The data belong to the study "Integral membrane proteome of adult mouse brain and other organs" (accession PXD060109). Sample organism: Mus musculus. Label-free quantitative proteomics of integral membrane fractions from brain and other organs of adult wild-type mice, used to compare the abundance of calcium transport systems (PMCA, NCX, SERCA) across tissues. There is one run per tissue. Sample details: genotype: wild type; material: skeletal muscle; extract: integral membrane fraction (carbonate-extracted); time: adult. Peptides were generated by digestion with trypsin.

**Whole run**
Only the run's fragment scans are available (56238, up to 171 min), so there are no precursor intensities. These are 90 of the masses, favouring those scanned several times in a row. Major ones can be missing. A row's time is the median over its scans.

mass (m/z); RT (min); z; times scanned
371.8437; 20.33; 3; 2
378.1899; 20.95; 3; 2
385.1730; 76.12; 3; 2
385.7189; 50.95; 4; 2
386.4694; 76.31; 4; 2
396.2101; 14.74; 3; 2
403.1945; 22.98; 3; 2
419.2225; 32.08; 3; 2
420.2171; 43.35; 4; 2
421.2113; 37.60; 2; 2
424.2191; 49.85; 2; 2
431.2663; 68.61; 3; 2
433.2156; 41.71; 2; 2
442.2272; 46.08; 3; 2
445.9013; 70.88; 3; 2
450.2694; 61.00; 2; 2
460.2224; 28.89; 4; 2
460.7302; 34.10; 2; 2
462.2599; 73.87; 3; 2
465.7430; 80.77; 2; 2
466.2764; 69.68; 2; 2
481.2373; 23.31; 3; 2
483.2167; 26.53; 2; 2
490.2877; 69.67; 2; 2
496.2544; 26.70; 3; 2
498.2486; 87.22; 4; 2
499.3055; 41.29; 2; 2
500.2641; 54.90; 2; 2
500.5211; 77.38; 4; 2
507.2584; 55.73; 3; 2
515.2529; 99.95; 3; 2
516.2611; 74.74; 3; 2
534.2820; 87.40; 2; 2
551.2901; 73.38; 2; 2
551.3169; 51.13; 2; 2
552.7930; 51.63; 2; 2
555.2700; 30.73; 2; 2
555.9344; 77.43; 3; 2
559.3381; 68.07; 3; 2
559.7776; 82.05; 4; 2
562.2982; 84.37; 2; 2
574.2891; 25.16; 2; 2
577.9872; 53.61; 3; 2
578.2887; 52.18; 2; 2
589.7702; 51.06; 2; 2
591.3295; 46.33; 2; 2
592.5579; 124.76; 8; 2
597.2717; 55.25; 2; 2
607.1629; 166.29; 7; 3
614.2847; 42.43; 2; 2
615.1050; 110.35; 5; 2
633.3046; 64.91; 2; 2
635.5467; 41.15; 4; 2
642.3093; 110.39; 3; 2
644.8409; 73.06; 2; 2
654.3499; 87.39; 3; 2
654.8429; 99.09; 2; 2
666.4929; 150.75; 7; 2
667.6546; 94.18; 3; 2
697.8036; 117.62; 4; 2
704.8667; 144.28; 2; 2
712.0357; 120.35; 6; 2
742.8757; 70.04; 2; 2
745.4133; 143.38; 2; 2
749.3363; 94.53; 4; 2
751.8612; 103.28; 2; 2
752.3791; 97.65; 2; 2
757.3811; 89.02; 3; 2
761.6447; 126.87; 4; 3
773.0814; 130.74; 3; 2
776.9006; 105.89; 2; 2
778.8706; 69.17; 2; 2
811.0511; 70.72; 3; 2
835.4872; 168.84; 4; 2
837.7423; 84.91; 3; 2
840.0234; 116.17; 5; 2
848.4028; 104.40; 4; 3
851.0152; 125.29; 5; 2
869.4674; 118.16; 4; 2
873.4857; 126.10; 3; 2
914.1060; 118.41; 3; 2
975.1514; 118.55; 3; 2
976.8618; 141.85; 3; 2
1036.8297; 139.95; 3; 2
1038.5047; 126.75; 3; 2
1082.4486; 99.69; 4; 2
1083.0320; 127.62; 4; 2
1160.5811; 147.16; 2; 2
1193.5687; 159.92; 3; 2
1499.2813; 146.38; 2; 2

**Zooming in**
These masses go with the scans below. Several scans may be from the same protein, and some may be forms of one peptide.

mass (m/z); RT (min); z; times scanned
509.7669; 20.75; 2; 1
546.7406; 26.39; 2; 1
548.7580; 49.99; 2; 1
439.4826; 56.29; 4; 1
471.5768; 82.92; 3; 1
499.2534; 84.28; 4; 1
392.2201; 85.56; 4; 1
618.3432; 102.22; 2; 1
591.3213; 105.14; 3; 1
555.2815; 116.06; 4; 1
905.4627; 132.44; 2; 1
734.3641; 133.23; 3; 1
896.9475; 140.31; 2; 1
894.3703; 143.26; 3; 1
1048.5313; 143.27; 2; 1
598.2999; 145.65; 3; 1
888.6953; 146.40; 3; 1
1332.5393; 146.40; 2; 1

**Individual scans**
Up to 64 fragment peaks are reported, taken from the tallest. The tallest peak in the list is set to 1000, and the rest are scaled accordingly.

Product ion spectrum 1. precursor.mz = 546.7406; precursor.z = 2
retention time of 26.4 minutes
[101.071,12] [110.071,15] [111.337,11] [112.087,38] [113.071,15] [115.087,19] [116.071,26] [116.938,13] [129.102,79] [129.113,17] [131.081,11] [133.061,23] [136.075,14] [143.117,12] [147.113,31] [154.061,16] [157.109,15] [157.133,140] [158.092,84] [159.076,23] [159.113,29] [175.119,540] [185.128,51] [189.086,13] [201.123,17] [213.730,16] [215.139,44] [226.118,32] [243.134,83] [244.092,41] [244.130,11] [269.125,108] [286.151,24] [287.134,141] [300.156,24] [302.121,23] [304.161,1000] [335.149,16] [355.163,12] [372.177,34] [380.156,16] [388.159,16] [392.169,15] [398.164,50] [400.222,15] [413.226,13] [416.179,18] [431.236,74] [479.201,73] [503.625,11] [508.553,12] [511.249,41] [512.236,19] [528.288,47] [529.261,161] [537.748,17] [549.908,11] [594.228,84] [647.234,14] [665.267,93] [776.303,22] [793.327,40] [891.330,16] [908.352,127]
Candidate: ALDQADSGC[Carbamidomethyl]R (confidence 0.99)
Source protein: Mitochondrial dynamics protein MID51 (Mief1, Q8BGV8)
Peak identities: 101.071 -> Imm-Q | 112.087 -> Imm-R-NH3 | 129.113 -> Imm-R | 157.109 -> y1-H2O | 157.133 -> a2 | 158.092 -> y1-NH3 | 175.119 -> y1 | 185.128 -> b2 | 300.156 -> b3 | 335.149 -> y2 | 388.159 -> y7-H2O(2+) | 392.169 -> y3 | 479.201 -> y4 | 594.228 -> y5 | 665.267 -> y6 | 776.303 -> y7-NH3 | 793.327 -> y7 | 891.330 -> y8-NH3 | 908.352 -> y8

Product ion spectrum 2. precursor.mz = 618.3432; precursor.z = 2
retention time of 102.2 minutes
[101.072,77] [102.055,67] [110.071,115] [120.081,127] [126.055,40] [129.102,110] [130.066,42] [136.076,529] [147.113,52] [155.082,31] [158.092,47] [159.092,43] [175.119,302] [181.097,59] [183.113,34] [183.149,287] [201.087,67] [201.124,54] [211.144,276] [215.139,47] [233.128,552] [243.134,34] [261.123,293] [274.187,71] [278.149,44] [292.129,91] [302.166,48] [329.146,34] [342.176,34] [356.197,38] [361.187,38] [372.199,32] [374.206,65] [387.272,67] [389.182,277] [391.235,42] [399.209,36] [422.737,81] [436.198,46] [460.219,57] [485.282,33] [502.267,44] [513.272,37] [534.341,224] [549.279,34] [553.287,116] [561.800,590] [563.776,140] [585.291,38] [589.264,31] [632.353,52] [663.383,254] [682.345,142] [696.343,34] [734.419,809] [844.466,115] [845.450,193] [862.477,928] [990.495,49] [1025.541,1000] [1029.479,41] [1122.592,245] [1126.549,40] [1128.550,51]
Candidate: LPYQAEFLVR (confidence 0.99)
Source protein: Alpha-sarcoglycan (Sgca, P82350)
Peak identities: 101.072 -> Imm-Q | 102.055 -> Imm-E | 120.081 -> Imm-F | 136.076 -> Imm-Y | 158.092 -> y1-NH3 | 175.119 -> y1 | 183.149 -> a2 | 201.087 -> internal AE | 211.144 -> b2 | 233.128 -> internal PY-CO | 261.123 -> internal PY | 274.187 -> y2 | 292.129 -> internal YQ | 329.146 -> internal QAE | 356.197 -> b3-H2O | 374.206 -> b3 | 387.272 -> y3 | 389.182 -> internal PYQ | 422.737 -> y7-H2O(2+) | 460.219 -> internal PYQA | 502.267 -> b4 | 513.272 -> y8(2+) | 534.341 -> y4 | 553.287 -> y9-NH3(2+) | 561.800 -> y9(2+) | 589.264 -> internal PYQAE | 663.383 -> y5 | 734.419 -> y6 | 844.466 -> y7-H2O | 845.450 -> y7-NH3 | 862.477 -> y7 | 1025.541 -> y8 | 1122.592 -> y9

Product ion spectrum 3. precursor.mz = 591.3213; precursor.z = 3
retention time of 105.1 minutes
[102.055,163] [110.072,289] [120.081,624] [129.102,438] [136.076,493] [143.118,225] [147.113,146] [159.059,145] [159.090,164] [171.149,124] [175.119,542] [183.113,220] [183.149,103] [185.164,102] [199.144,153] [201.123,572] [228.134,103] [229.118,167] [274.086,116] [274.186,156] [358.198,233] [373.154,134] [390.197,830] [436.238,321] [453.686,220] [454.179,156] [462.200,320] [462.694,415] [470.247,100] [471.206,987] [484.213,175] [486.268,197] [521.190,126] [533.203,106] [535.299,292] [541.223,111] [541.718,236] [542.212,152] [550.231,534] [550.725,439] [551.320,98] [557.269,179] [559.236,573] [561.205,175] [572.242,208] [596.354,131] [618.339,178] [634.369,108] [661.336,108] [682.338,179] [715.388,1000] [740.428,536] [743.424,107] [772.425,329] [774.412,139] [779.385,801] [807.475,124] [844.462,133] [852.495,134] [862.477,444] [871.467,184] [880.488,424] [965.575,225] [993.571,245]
Candidate: EVPRPLSTLPM[Oxidation]FNVR (confidence 0.99)
Source protein: Alpha-sarcoglycan (Sgca, P82350)
Peak identities: 102.055 -> a1 | 120.081 -> Imm-F | 175.119 -> y1 | 201.123 -> a2 | 229.118 -> b2 | 274.186 -> y2 | 358.198 -> y6-CH4SO(2+) | 390.197 -> y6(2+) | 535.299 -> y4 | 618.339 -> y5-CH4SO | 682.338 -> y5 | 715.388 -> y12-NH3(2+) | 740.428 -> y13-CH4SO(2+) | 772.425 -> y13(2+) | 779.385 -> y6 | 852.495 -> a8 | 862.477 -> b8-H2O | 880.488 -> b8 | 965.575 -> a9 | 993.571 -> b9

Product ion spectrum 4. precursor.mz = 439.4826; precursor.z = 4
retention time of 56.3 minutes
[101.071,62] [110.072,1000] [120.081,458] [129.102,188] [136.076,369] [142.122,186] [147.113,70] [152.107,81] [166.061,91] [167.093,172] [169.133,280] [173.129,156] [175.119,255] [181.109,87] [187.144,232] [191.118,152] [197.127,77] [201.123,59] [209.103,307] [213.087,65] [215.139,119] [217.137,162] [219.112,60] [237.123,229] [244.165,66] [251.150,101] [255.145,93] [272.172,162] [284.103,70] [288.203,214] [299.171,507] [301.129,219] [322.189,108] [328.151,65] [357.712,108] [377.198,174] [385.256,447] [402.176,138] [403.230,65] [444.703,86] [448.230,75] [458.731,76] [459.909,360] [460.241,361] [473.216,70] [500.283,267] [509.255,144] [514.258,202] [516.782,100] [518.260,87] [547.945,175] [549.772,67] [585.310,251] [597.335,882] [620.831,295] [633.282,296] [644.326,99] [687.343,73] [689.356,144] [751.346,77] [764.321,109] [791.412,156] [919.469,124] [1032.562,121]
Candidate: LTYHAHLQGHPDLPR (confidence 0.99)
Source protein: Alpha-sarcoglycan (Sgca, P82350)
Peak identities: 101.071 -> Imm-Q | 110.072 -> Imm-H | 136.076 -> Imm-Y | 175.119 -> y1 | 181.109 -> internal HA-CO | 187.144 -> a2 | 197.127 -> b2-H2O | 209.103 -> internal HA | 213.087 -> internal PD | 215.139 -> b2 | 251.150 -> internal HL | 255.145 -> y2-NH3 | 272.172 -> y2 | 299.171 -> y5(2+) | 301.129 -> internal YH | 322.189 -> internal AHL | 385.256 -> y3 | 402.176 -> internal TYH | 459.909 -> y12(3+) | 460.241 -> y8(2+) | 473.216 -> internal TYHA | 500.283 -> y4 | 514.258 -> y13(3+) | 516.782 -> y9(2+) | 547.945 -> y14(3+) | 585.310 -> y10(2+) | 597.335 -> y5 | 620.831 -> y11(2+) | 689.356 -> y12(2+) | 791.412 -> y7 | 919.469 -> y8 | 1032.562 -> y9

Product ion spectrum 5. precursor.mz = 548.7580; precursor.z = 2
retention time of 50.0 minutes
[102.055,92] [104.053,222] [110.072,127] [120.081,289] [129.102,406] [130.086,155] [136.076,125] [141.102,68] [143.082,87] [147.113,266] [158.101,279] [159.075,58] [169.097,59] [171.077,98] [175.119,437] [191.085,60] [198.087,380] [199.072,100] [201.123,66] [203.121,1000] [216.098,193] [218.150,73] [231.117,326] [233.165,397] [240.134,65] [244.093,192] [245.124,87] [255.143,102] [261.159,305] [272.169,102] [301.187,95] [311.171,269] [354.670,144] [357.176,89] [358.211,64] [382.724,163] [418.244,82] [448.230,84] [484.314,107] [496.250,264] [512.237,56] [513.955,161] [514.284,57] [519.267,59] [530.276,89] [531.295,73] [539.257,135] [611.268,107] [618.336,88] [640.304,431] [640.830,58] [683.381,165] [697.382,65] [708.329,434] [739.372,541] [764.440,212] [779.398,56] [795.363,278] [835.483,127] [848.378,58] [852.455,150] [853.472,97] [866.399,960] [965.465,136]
Candidate: MVASPDSYAR (confidence 0.99)
Source protein: Alpha-sarcoglycan (Sgca, P82350)
Peak identities: 104.053 -> Imm-M | 136.076 -> Imm-Y | 175.119 -> y1 | 203.121 -> a2 | 231.117 -> b2 | 354.670 -> y6(2+) | 496.250 -> y4 | 708.329 -> y6 | 795.363 -> y7 | 866.399 -> y8 | 965.465 -> y9

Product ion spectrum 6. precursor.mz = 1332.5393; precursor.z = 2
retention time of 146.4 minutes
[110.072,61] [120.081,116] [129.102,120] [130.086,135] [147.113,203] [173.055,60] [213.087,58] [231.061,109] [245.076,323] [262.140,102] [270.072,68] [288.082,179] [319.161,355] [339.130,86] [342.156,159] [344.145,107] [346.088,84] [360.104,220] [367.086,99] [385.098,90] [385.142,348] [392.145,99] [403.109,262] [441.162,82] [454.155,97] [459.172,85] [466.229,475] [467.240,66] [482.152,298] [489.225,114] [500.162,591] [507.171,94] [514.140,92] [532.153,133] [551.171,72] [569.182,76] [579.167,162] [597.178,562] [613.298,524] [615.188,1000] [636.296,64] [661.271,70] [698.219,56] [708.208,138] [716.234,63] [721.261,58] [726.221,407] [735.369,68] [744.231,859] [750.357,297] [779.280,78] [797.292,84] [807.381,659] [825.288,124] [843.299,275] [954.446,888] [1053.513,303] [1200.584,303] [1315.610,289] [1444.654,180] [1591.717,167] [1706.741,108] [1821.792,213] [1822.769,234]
Candidate: [Gln->pyro-Glu]-QTGDDDEVDDFEDFVFGHFFGDK (confidence 0.99)
Source protein: Pre-B-cell leukemia transcription factor-interacting protein 1 (Pbxip1, Q3TVI8)
Peak identities: 110.072 -> Imm-H | 120.081 -> Imm-F | 129.102 -> y1-H2O | 130.086 -> y1-NH3 | 147.113 -> y1 | 173.055 -> internal GD | 213.087 -> b2 | 231.061 -> internal DD | 245.076 -> internal DE | 262.140 -> y2 | 288.082 -> internal GDD | 319.161 -> y3 | 342.156 -> internal FGH | 344.145 -> internal DEV | 346.088 -> internal DDD | 360.104 -> internal DDE | 392.145 -> internal DFE | 403.109 -> internal GDDD | 459.172 -> internal DDEV | 466.229 -> y4 | 482.152 -> b5-H2O | 489.225 -> internal FGHF | 500.162 -> b5 | 507.171 -> internal DDFE | 597.178 -> b6-H2O | 613.298 -> y5 | 615.188 -> b6 | 716.234 -> a7 | 726.221 -> b7-H2O | 744.231 -> b7 | 750.357 -> y6 | 807.381 -> y7 | 825.288 -> b8-H2O | 843.299 -> b8 | 954.446 -> y8 | 1053.513 -> y9 | 1200.584 -> y10 | 1315.610 -> y11 | 1444.654 -> y12 | 1591.717 -> y13 | 1706.741 -> y14

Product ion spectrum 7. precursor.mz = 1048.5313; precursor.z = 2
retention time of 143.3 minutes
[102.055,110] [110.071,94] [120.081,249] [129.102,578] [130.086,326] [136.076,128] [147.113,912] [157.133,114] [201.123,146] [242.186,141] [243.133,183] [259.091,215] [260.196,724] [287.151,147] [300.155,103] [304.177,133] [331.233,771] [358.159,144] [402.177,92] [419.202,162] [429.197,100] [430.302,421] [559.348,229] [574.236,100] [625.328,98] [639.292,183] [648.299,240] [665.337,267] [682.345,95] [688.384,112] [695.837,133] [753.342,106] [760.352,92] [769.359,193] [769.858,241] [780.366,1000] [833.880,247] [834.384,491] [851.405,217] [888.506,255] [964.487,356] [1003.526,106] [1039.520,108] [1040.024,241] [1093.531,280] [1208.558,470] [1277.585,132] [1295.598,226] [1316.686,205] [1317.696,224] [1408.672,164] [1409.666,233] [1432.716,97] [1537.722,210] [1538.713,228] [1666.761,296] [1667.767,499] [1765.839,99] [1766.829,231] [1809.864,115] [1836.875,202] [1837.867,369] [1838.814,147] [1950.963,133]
Candidate: FRDFVDALEDSLEEVALK (confidence 0.99)
Source protein: Pre-B-cell leukemia transcription factor-interacting protein 1 (Pbxip1, Q3TVI8)
Peak identities: 102.055 -> Imm-E | 120.081 -> Imm-F | 129.102 -> y1-H2O | 130.086 -> y1-NH3 | 147.113 -> y1 | 201.123 -> internal SL | 242.186 -> y2-H2O | 243.133 -> internal LE | 259.091 -> internal EE | 260.196 -> y2 | 287.151 -> b2-NH3 | 300.155 -> internal DAL | 304.177 -> b2 | 331.233 -> y3 | 358.159 -> internal LED | 402.177 -> b3-NH3 | 419.202 -> b3 | 429.197 -> internal DALE | 430.302 -> y4 | 559.348 -> y5 | 639.292 -> b11-H2O(2+) | 648.299 -> b11(2+) | 665.337 -> b5 | 688.384 -> y6 | 695.837 -> b12-H2O(2+) | 760.352 -> b13-H2O(2+) | 769.359 -> b13(2+) | 769.858 -> b13(2+) 13C | 780.366 -> b6 | 833.880 -> b14(2+) | 834.384 -> b7-NH3 | 851.405 -> b7 | 888.506 -> y8 | 964.487 -> b8 | 1003.526 -> y9 | 1039.520 -> prec-H2O(2+) | 1040.024 -> prec-NH3(2+) | 1093.531 -> b9 | 1208.558 -> b10 | 1277.585 -> b11-H2O | 1295.598 -> b11 | 1316.686 -> y12 | 1317.696 -> y12 13C | 1408.672 -> b12 | 1409.666 -> b12 13C | 1537.722 -> b13 | 1538.713 -> b13 13C | 1666.761 -> b14 | 1667.767 -> b14 13C | 1765.839 -> b15 | 1836.875 -> b16 | 1837.867 -> b16 13C

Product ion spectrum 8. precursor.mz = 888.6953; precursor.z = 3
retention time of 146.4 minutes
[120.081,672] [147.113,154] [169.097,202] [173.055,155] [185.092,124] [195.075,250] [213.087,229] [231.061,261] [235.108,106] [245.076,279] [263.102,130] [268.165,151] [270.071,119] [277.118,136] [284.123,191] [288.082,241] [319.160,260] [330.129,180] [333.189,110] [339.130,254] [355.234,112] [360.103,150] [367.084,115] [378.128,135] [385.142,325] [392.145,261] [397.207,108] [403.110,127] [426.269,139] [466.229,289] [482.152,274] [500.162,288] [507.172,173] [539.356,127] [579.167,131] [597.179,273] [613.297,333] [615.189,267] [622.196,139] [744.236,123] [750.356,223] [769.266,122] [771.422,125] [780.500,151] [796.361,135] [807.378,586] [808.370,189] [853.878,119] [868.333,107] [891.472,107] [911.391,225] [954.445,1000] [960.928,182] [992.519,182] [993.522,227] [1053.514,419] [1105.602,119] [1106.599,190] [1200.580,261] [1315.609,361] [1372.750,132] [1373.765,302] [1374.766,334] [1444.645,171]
The same neutral mass as scan 6, in a different charge state and at about the same time. The peaks in common include that scan's y5, y6, y7, y8, y9, y10, y11 and y12.
Candidate: [Gln->pyro-Glu]-QTGDDDEVDDFEDFVFGHFFGDK (confidence 0.99)
Source protein: Pre-B-cell leukemia transcription factor-interacting protein 1 (Pbxip1, Q3TVI8)
Peak identities: 120.081 -> Imm-F | 147.113 -> y1 | 173.055 -> internal GD | 185.092 -> a2 | 195.075 -> b2-H2O | 213.087 -> b2 | 231.061 -> internal DD | 235.108 -> internal DF-CO | 245.076 -> internal DE | 263.102 -> internal DF | 277.118 -> internal FE | 288.082 -> internal GDD | 319.160 -> y3 | 330.129 -> internal VDD | 360.103 -> internal DDE | 378.128 -> internal DDF | 392.145 -> internal DFE | 403.110 -> internal GDDD | 466.229 -> y4 | 482.152 -> b5-H2O | 500.162 -> b5 | 507.172 -> internal DDFE | 597.179 -> b6-H2O | 613.297 -> y5 | 615.189 -> b6 | 744.236 -> b7 | 750.356 -> y6 | 796.361 -> y13(2+) | 807.378 -> y7 | 853.878 -> y14(2+) | 911.391 -> y15(2+) | 954.445 -> y8 | 960.928 -> y16(2+) | 1053.514 -> y9 | 1200.580 -> y10 | 1315.609 -> y11 | 1444.645 -> y12
Likely co-fragmented peptide: IAVALAVAAIPEGLPAVITTC[Carbamidomethyl]LALGTR, 3+, precursor 887.85. Ions: 333.189 -> y3 | 355.234 -> b4 | 539.356 -> b6 | 780.500 -> b9 | 891.472 -> y8 | 992.519 -> y9 | 1105.602 -> y10

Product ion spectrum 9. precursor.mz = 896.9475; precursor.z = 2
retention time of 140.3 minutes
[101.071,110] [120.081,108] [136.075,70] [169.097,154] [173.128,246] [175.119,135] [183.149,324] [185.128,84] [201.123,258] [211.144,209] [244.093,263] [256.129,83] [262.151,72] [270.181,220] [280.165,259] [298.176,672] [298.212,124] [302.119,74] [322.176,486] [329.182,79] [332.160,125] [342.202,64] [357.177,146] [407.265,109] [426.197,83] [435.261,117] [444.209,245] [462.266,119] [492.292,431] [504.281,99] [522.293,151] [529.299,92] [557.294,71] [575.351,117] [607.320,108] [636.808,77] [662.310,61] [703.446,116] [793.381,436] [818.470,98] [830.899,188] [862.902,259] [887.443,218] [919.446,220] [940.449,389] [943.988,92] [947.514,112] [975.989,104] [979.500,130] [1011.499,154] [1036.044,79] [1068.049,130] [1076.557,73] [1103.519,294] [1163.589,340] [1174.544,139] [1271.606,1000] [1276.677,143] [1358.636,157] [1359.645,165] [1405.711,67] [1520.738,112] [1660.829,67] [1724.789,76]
Candidate: [Gln->pyro-Glu]-QLPLSPAYFGEDGIFR (confidence 0.99)
Source protein: Pre-B-cell leukemia transcription factor-interacting protein 1 (Pbxip1, Q3TVI8)
Peak identities: 101.071 -> Imm-Q | 120.081 -> Imm-F | 136.075 -> Imm-Y | 175.119 -> y1 | 256.129 -> internal SPA | 280.165 -> internal PLS-H2O | 298.176 -> internal PLS | 322.176 -> b3 | 332.160 -> internal PAY | 407.265 -> a4 | 435.261 -> b4 | 492.292 -> y4 | 504.281 -> b5-H2O | 522.293 -> b5 | 607.320 -> y5 | 793.381 -> y7 | 940.449 -> y8 | 1103.519 -> y9 | 1174.544 -> y10 | 1271.606 -> y11 | 1358.636 -> b13 | 1359.645 -> b13 13C
Likely co-fragmented peptide: SLQDIIAILGM[Oxidation]DELSEEDKLTVSR, 3+, precursor 897.80. Ions: 201.123 -> b2 | 262.151 -> y2 | 329.182 -> b3 | 444.209 -> b4 | 462.266 -> y4 | 557.294 -> b5 | 575.351 -> y5 | 703.446 -> y6 | 818.470 -> y7 | 947.514 -> y8 | 1076.557 -> y9 | 1163.589 -> y10 | 1276.677 -> y11 | 1405.711 -> y12 | 1520.738 -> y13 | 1724.789 -> y15

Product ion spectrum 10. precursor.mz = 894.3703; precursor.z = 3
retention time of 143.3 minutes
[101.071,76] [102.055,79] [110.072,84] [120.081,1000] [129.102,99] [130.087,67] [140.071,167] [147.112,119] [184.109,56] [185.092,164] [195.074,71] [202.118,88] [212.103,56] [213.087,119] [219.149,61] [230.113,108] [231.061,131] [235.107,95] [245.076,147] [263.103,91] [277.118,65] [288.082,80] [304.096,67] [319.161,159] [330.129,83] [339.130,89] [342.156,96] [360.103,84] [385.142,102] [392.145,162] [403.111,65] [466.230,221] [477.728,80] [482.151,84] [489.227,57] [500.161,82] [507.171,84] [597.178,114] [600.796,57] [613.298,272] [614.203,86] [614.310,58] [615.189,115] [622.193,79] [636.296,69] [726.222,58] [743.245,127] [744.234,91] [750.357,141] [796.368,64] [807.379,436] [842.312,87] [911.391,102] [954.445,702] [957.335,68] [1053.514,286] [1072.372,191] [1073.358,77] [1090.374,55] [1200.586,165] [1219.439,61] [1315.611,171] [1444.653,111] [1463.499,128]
Against scan 8, this peptide measures about 17.03 Da heavier. Shared peaks include scan 8's y7, y8, y9, y10, y11, y12, y13(2+) and y15(2+). Shifted by that mass: scan 8's b2 to 230.113.
Candidate: QTGDDDEVDDFEDFVFGHFFGDK (confidence 0.99)
Source protein: Pre-B-cell leukemia transcription factor-interacting protein 1 (Pbxip1, Q3TVI8)
Peak identities: 101.071 -> a1 | 102.055 -> Imm-E | 110.072 -> Imm-H | 120.081 -> Imm-F | 129.102 -> y1-H2O | 130.087 -> y1-NH3 | 147.112 -> y1 | 202.118 -> a2 | 212.103 -> b2-H2O | 213.087 -> b2-NH3 | 230.113 -> b2 | 231.061 -> internal DD | 235.107 -> internal DF-CO | 245.076 -> internal DE | 263.103 -> internal DF | 277.118 -> internal FE | 288.082 -> internal GDD | 319.161 -> y3 | 330.129 -> internal VDD | 342.156 -> internal FGH | 360.103 -> internal DDE | 392.145 -> internal DFE | 403.111 -> internal GDDD | 466.230 -> y4 | 477.728 -> y8(2+) | 489.227 -> internal FGHF | 500.161 -> b5-NH3 | 507.171 -> internal DDFE | 600.796 -> y10(2+) | 613.298 -> y5 | 614.203 -> b6-H2O | 615.189 -> b6-NH3 | 743.245 -> b7-H2O | 744.234 -> b7-NH3 | 750.357 -> y6 | 796.368 -> y13(2+) | 807.379 -> y7 | 842.312 -> b8-H2O | 911.391 -> y15(2+) | 954.445 -> y8 | 957.335 -> b9-H2O | 1053.514 -> y9 | 1072.372 -> b10-H2O | 1073.358 -> b10-NH3 | 1090.374 -> b10 | 1200.586 -> y10 | 1219.439 -> b11-H2O | 1315.611 -> y11 | 1444.653 -> y12 | 1463.499 -> b13-H2O

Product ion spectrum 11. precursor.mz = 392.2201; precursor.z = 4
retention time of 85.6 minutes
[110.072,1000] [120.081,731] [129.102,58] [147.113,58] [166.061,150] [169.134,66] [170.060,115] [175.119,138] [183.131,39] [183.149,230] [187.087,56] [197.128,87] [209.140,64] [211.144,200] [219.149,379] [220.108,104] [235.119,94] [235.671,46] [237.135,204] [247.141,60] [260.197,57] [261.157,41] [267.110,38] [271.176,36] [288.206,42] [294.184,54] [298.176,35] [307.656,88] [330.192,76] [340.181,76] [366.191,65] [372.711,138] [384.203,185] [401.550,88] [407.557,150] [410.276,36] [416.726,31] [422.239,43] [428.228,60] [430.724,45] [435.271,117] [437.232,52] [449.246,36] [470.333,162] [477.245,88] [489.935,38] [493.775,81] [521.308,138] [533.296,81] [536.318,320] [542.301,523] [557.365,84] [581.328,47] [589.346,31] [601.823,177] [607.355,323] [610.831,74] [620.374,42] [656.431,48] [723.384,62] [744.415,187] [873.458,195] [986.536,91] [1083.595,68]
Candidate: VFVHPLEHATFLR (confidence 0.99)
Source protein: Alpha-sarcoglycan (Sgca, P82350)
Peak identities: 110.072 -> Imm-H | 120.081 -> Imm-F | 175.119 -> y1 | 183.149 -> internal PL-CO | 209.140 -> internal VH-CO | 211.144 -> internal PL | 219.149 -> a2 | 235.119 -> internal HP | 237.135 -> internal VH | 247.141 -> b2 | 267.110 -> internal EH | 271.176 -> y2-NH3 | 288.206 -> y2 | 372.711 -> y6(2+) | 384.203 -> internal FVH | 407.557 -> y10(3+) | 428.228 -> y7-H2O(2+) | 435.271 -> y3 | 437.232 -> y7(2+) | 477.245 -> internal HPLE | 493.775 -> y8(2+) | 533.296 -> y9-H2O(2+) | 536.318 -> y4 | 542.301 -> y9(2+) | 589.346 -> y5-H2O | 601.823 -> y10-H2O(2+) | 607.355 -> y5 | 610.831 -> y10(2+) | 744.415 -> y6 | 873.458 -> y7 | 986.536 -> y8 | 1083.595 -> y9
Likely co-fragmented peptide: VPPVQVSPLIK, 3+, precursor 392.92. Ions: 147.113 -> y1 | 197.128 -> b2 | 260.197 -> y2 | 470.333 -> y4 | 521.308 -> b5 | 557.365 -> y5 | 620.374 -> b6 | 656.431 -> y6

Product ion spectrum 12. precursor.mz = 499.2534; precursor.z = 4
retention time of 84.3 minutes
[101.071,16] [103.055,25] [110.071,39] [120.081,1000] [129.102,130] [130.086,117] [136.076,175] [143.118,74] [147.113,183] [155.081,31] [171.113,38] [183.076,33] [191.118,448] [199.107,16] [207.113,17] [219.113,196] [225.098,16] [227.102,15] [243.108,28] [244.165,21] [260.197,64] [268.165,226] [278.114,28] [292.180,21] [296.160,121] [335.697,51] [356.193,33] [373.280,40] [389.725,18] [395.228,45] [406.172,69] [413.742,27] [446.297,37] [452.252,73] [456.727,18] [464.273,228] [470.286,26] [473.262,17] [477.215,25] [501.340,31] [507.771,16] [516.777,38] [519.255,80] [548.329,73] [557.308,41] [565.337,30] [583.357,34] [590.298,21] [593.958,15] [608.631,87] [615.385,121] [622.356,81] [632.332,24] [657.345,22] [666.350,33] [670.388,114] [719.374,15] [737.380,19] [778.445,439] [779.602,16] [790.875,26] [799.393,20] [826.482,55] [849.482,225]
Candidate: no confident match
Some peaks fit a peptide that may have been co-isolated: FAYNQLIK, 2+, precursor 498.78. Ions: 147.113 -> y1 | 219.113 -> b2 | 260.197 -> y2 | 373.280 -> y3 | 501.340 -> y4 | 615.385 -> y5 | 778.445 -> y6 | 849.482 -> y7

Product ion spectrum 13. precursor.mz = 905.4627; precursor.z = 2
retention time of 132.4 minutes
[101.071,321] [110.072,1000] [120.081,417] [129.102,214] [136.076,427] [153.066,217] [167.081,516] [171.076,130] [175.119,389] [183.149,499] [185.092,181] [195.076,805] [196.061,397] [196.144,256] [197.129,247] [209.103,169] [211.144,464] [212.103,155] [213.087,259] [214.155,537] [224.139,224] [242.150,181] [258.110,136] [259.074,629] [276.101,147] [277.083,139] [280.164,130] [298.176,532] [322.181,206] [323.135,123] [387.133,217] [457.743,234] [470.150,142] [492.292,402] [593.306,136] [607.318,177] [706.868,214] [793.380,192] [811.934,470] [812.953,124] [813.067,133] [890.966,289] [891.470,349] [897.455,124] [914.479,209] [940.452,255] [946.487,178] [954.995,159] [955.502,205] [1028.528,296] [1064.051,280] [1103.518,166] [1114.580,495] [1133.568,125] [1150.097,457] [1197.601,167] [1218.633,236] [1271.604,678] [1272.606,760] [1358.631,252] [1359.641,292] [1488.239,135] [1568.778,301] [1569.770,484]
Against scan 9, this peptide measures about 17.03 Da heavier. The peaks in common include that scan's y1, y4, y5, y7, y8, y9 and y11.
Candidate: QLPLSPAYFGEDGIFR (confidence 0.99)
Source protein: Pre-B-cell leukemia transcription factor-interacting protein 1 (Pbxip1, Q3TVI8)
Peak identities: 101.071 -> a1 | 120.081 -> Imm-F | 136.076 -> Imm-Y | 175.119 -> y1 | 214.155 -> a2 | 224.139 -> b2-H2O | 242.150 -> b2 | 280.164 -> internal PLS-H2O | 298.176 -> internal PLS | 492.292 -> y4 | 607.318 -> y5 | 793.380 -> y7 | 940.452 -> y8 | 1103.518 -> y9 | 1271.604 -> y11 | 1272.606 -> y11 13C | 1358.631 -> y12 | 1359.641 -> y12 13C | 1568.778 -> y14 | 1569.770 -> y14 13C

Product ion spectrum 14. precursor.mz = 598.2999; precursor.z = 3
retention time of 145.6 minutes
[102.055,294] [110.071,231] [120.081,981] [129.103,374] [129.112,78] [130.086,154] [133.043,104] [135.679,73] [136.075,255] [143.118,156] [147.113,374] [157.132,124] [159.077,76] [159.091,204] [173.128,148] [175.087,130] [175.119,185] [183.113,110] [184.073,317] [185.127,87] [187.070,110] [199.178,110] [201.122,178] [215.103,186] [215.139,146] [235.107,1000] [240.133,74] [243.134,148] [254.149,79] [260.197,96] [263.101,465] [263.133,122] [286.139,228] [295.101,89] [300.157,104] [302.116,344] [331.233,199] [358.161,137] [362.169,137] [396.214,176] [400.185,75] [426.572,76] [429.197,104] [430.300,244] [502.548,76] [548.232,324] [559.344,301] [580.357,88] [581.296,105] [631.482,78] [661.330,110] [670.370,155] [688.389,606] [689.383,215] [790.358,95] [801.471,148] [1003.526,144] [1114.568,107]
Relative to scan 7, this peptide measures about 303.17 Da lighter. Shared peaks include scan 7's y1, y2, y3, y4, y5, y6 and y9. Shifted by that mass: scan 7's b5 to 362.169 (b3 here), b7 to 548.232 (b5 here), b9 to 790.358 (b7 here).
Candidate: DFVDALEDSLEEVALK (confidence 0.99)
Source protein: Pre-B-cell leukemia transcription factor-interacting protein 1 (Pbxip1, Q3TVI8)
Peak identities: 102.055 -> Imm-E | 120.081 -> Imm-F | 129.103 -> y1-H2O | 130.086 -> y1-NH3 | 147.113 -> y1 | 157.132 -> internal AL-CO | 159.077 -> internal DA-CO | 173.128 -> internal SL-CO | 183.113 -> internal SL-H2O | 185.127 -> internal AL | 187.070 -> internal DA | 201.122 -> internal SL | 215.103 -> internal VD | 215.139 -> internal LE-CO | 235.107 -> a2 | 243.134 -> internal LE | 260.197 -> y2 | 263.101 -> b2 | 286.139 -> internal VDA | 300.157 -> internal DAL | 331.233 -> y3 | 358.161 -> internal LED | 362.169 -> b3 | 429.197 -> internal DALE | 430.300 -> y4 | 548.232 -> b5 | 559.344 -> y5 | 670.370 -> y6-H2O | 688.389 -> y6 | 790.358 -> b7 | 801.471 -> y7 | 1003.526 -> y9 | 1114.568 -> y10-H2O

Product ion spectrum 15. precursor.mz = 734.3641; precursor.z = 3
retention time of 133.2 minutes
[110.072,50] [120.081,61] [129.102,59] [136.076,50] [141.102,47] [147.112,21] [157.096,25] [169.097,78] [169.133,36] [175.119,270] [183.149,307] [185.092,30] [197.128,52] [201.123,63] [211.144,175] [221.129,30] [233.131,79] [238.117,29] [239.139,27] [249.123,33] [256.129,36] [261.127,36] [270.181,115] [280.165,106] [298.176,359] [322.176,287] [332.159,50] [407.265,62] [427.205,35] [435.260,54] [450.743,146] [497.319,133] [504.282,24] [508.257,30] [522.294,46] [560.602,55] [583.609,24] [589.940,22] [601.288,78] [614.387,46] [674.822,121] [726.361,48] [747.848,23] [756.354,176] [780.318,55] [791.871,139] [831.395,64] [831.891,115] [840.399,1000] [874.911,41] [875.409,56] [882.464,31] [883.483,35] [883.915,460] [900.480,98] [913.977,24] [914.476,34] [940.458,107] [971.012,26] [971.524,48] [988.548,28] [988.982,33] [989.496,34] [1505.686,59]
Against scan 9, the neutral mass is about 408.19 Da heavier. Shared peaks include that scan's b3, b4, b5 and y1. Moved by the same mass: that scan's y4 to 900.480 (y7 here).
Candidate: [Gln->pyro-Glu]-QLPLSPAYFGEDGIFRHDR (confidence 0.99)
Source protein: Pre-B-cell leukemia transcription factor-interacting protein 1 (Pbxip1, Q3TVI8)
Peak identities: 110.072 -> Imm-H | 120.081 -> Imm-F | 136.076 -> Imm-Y | 141.102 -> internal PA-CO | 157.096 -> internal SP-CO | 169.097 -> internal PA | 175.119 -> y1 | 183.149 -> internal LP-CO | 185.092 -> internal SP | 197.128 -> a2 | 201.123 -> internal LS | 211.144 -> internal LP | 238.117 -> internal SPA-H2O | 256.129 -> internal SPA | 280.165 -> internal PLS-H2O | 298.176 -> internal PLS | 322.176 -> b3 | 332.159 -> internal PAY | 407.265 -> a4 | 427.205 -> y3 | 435.260 -> b4 | 450.743 -> y7(2+) | 504.282 -> b5-H2O | 508.257 -> y8(2+) | 522.294 -> b5 | 601.288 -> y10(2+) | 674.822 -> y11(2+) | 747.848 -> y12-NH3(2+) | 756.354 -> y12(2+) | 791.871 -> y13(2+) | 831.395 -> y14-H2O(2+) | 831.891 -> y14-NH3(2+) | 840.399 -> y14(2+) | 874.911 -> y15-H2O(2+) | 875.409 -> y15-NH3(2+) | 882.464 -> y7-H2O | 883.915 -> y15(2+) | 900.480 -> y7 | 940.458 -> y16(2+) | 988.982 -> y17(2+)

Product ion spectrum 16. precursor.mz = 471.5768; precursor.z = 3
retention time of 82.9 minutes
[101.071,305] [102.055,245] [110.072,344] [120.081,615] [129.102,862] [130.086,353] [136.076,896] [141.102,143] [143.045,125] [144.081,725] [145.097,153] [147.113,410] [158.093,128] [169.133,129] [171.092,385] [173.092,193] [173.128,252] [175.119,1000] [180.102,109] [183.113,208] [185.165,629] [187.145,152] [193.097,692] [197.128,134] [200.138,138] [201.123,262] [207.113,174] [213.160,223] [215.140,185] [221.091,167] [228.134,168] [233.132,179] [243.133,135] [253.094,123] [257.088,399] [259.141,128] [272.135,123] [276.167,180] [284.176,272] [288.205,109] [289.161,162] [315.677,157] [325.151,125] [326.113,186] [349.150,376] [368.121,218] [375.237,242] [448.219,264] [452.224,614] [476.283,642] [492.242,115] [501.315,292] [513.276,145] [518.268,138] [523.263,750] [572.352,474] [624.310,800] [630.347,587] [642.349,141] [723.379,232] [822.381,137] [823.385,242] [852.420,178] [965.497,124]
Candidate: GYQVIEVTAYNR (confidence 0.99)
Source protein: Alpha-sarcoglycan (Sgca, P82350)
Peak identities: 101.071 -> Imm-Q | 102.055 -> Imm-E | 136.076 -> Imm-Y | 158.093 -> y1-NH3 | 175.119 -> y1 | 193.097 -> a2 | 221.091 -> b2 | 272.135 -> y2-NH3 | 289.161 -> y2 | 349.150 -> b3 | 448.219 -> b4 | 452.224 -> y3 | 523.263 -> y4 | 624.310 -> y5 | 723.379 -> y6 | 852.420 -> y7 | 965.497 -> y8

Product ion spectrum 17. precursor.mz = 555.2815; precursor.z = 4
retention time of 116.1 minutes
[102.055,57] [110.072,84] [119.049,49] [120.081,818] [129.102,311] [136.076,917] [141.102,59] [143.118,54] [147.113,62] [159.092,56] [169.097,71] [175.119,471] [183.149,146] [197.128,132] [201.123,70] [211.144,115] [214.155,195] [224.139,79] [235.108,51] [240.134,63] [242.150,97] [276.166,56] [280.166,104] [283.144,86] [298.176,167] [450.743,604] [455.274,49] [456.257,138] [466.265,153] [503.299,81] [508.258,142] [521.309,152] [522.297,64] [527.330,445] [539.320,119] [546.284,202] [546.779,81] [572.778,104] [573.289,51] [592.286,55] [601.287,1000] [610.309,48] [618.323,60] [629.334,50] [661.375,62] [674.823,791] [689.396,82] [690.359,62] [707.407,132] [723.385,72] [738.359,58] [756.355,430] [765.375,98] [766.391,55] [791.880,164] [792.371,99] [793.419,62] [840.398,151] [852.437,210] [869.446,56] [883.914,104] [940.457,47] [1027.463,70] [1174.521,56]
Against scan 15, the neutral mass is about 17.03 Da heavier. Recurring here: scan 15's y8(2+), y10(2+), y11(2+), y12(2+), y13(2+), y14(2+), y15(2+) and y16(2+). Moved by the same mass: scan 15's b5 to 539.320.
Candidate: QLPLSPAYFGEDGIFRHDR (confidence 0.99)
Source protein: Pre-B-cell leukemia transcription factor-interacting protein 1 (Pbxip1, Q3TVI8)
Peak identities: 102.055 -> Imm-E | 110.072 -> Imm-H | 120.081 -> Imm-F | 136.076 -> Imm-Y | 141.102 -> internal PA-CO | 169.097 -> internal PA | 175.119 -> y1 | 183.149 -> internal LP-CO | 201.123 -> internal LS | 211.144 -> internal LP | 214.155 -> a2 | 224.139 -> b2-H2O | 235.108 -> internal AY | 242.150 -> b2 | 280.166 -> internal PLS-H2O | 298.176 -> internal PLS | 450.743 -> y7(2+) | 466.265 -> internal PLSPA | 508.258 -> y8(2+) | 521.309 -> b5-H2O | 522.297 -> b5-NH3 | 539.320 -> b5 | 572.778 -> y9(2+) | 592.286 -> y10-H2O(2+) | 601.287 -> y10(2+) | 674.823 -> y11(2+) | 689.396 -> b7-H2O | 707.407 -> b7 | 756.355 -> y12(2+) | 791.880 -> y13(2+) | 840.398 -> y14(2+) | 883.914 -> y15(2+) | 940.457 -> y16(2+)

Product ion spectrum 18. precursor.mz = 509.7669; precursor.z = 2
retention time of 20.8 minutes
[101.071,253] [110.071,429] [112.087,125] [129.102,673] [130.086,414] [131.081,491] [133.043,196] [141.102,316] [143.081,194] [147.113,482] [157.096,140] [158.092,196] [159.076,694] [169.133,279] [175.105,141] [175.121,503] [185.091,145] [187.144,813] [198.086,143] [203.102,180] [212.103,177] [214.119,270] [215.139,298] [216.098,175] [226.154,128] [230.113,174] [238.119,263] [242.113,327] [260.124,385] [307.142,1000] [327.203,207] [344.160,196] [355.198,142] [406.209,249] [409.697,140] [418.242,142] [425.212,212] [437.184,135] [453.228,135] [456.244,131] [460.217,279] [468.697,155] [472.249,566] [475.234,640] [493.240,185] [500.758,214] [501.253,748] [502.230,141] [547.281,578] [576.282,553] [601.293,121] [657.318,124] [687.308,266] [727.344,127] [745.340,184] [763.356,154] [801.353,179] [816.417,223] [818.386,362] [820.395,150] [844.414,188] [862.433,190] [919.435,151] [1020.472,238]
Candidate: RVTDEGSVR (confidence 0.99)
Source protein: Synaptopodin 2-like protein (Synpo2l, Q8BWB1)
Peak identities: 112.087 -> Imm-R-NH3 | 158.092 -> y1-NH3 | 175.121 -> y1 | 418.242 -> y4 | 472.249 -> b4 | 500.758 -> prec-H2O(2+) | 501.253 -> prec-NH3(2+) | 547.281 -> y5 | 601.293 -> b5 | 727.344 -> b7-H2O | 745.340 -> b7 | 763.356 -> y7 | 816.417 -> a8 | 844.414 -> b8 | 862.433 -> y8

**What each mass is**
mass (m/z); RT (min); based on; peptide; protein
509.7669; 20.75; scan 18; RVTDEGSVR; Synpo2l
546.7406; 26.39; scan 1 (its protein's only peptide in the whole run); ALDQADSGC[Carbamidomethyl]R; Mief1 (rests on one peptide)
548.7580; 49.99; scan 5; MVASPDSYAR; Sgca
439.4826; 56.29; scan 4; LTYHAHLQGHPDLPR; Sgca
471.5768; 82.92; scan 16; GYQVIEVTAYNR; Sgca
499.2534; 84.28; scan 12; unassigned; -
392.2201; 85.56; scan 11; VFVHPLEHATFLR; Sgca
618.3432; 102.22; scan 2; LPYQAEFLVR; Sgca
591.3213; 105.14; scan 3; EVPRPLSTLPM[Oxidation]FNVR; Sgca
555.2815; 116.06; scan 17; QLPLSPAYFGEDGIFRHDR; Pbxip1
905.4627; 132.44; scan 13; QLPLSPAYFGEDGIFR; Pbxip1
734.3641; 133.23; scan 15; [Gln->pyro-Glu]-QLPLSPAYFGEDGIFRHDR; Pbxip1
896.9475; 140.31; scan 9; [Gln->pyro-Glu]-QLPLSPAYFGEDGIFR; Pbxip1
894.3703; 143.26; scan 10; QTGDDDEVDDFEDFVFGHFFGDK; Pbxip1
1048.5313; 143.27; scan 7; FRDFVDALEDSLEEVALK; Pbxip1
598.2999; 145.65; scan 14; DFVDALEDSLEEVALK; Pbxip1
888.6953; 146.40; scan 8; [Gln->pyro-Glu]-QTGDDDEVDDFEDFVFGHFFGDK; Pbxip1
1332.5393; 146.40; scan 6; [Gln->pyro-Glu]-QTGDDDEVDDFEDFVFGHFFGDK; Pbxip1

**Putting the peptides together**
- Scans 2, 3, 4, 5, 11 and 16: 6 peptides of Alpha-sarcoglycan (Sgca, P82350). These scans cover residues 35-47, 60-74, 99-110, 132-141, 212-221 and 352-366 of its 387 residues.
- Scans 6, 7, 8, 9, 10, 13, 14, 15 and 17: 5 peptides of Pre-B-cell leukemia transcription factor-interacting protein 1 (Pbxip1, Q3TVI8). These scans cover residues 631-649 and 652-692 of its 727 residues.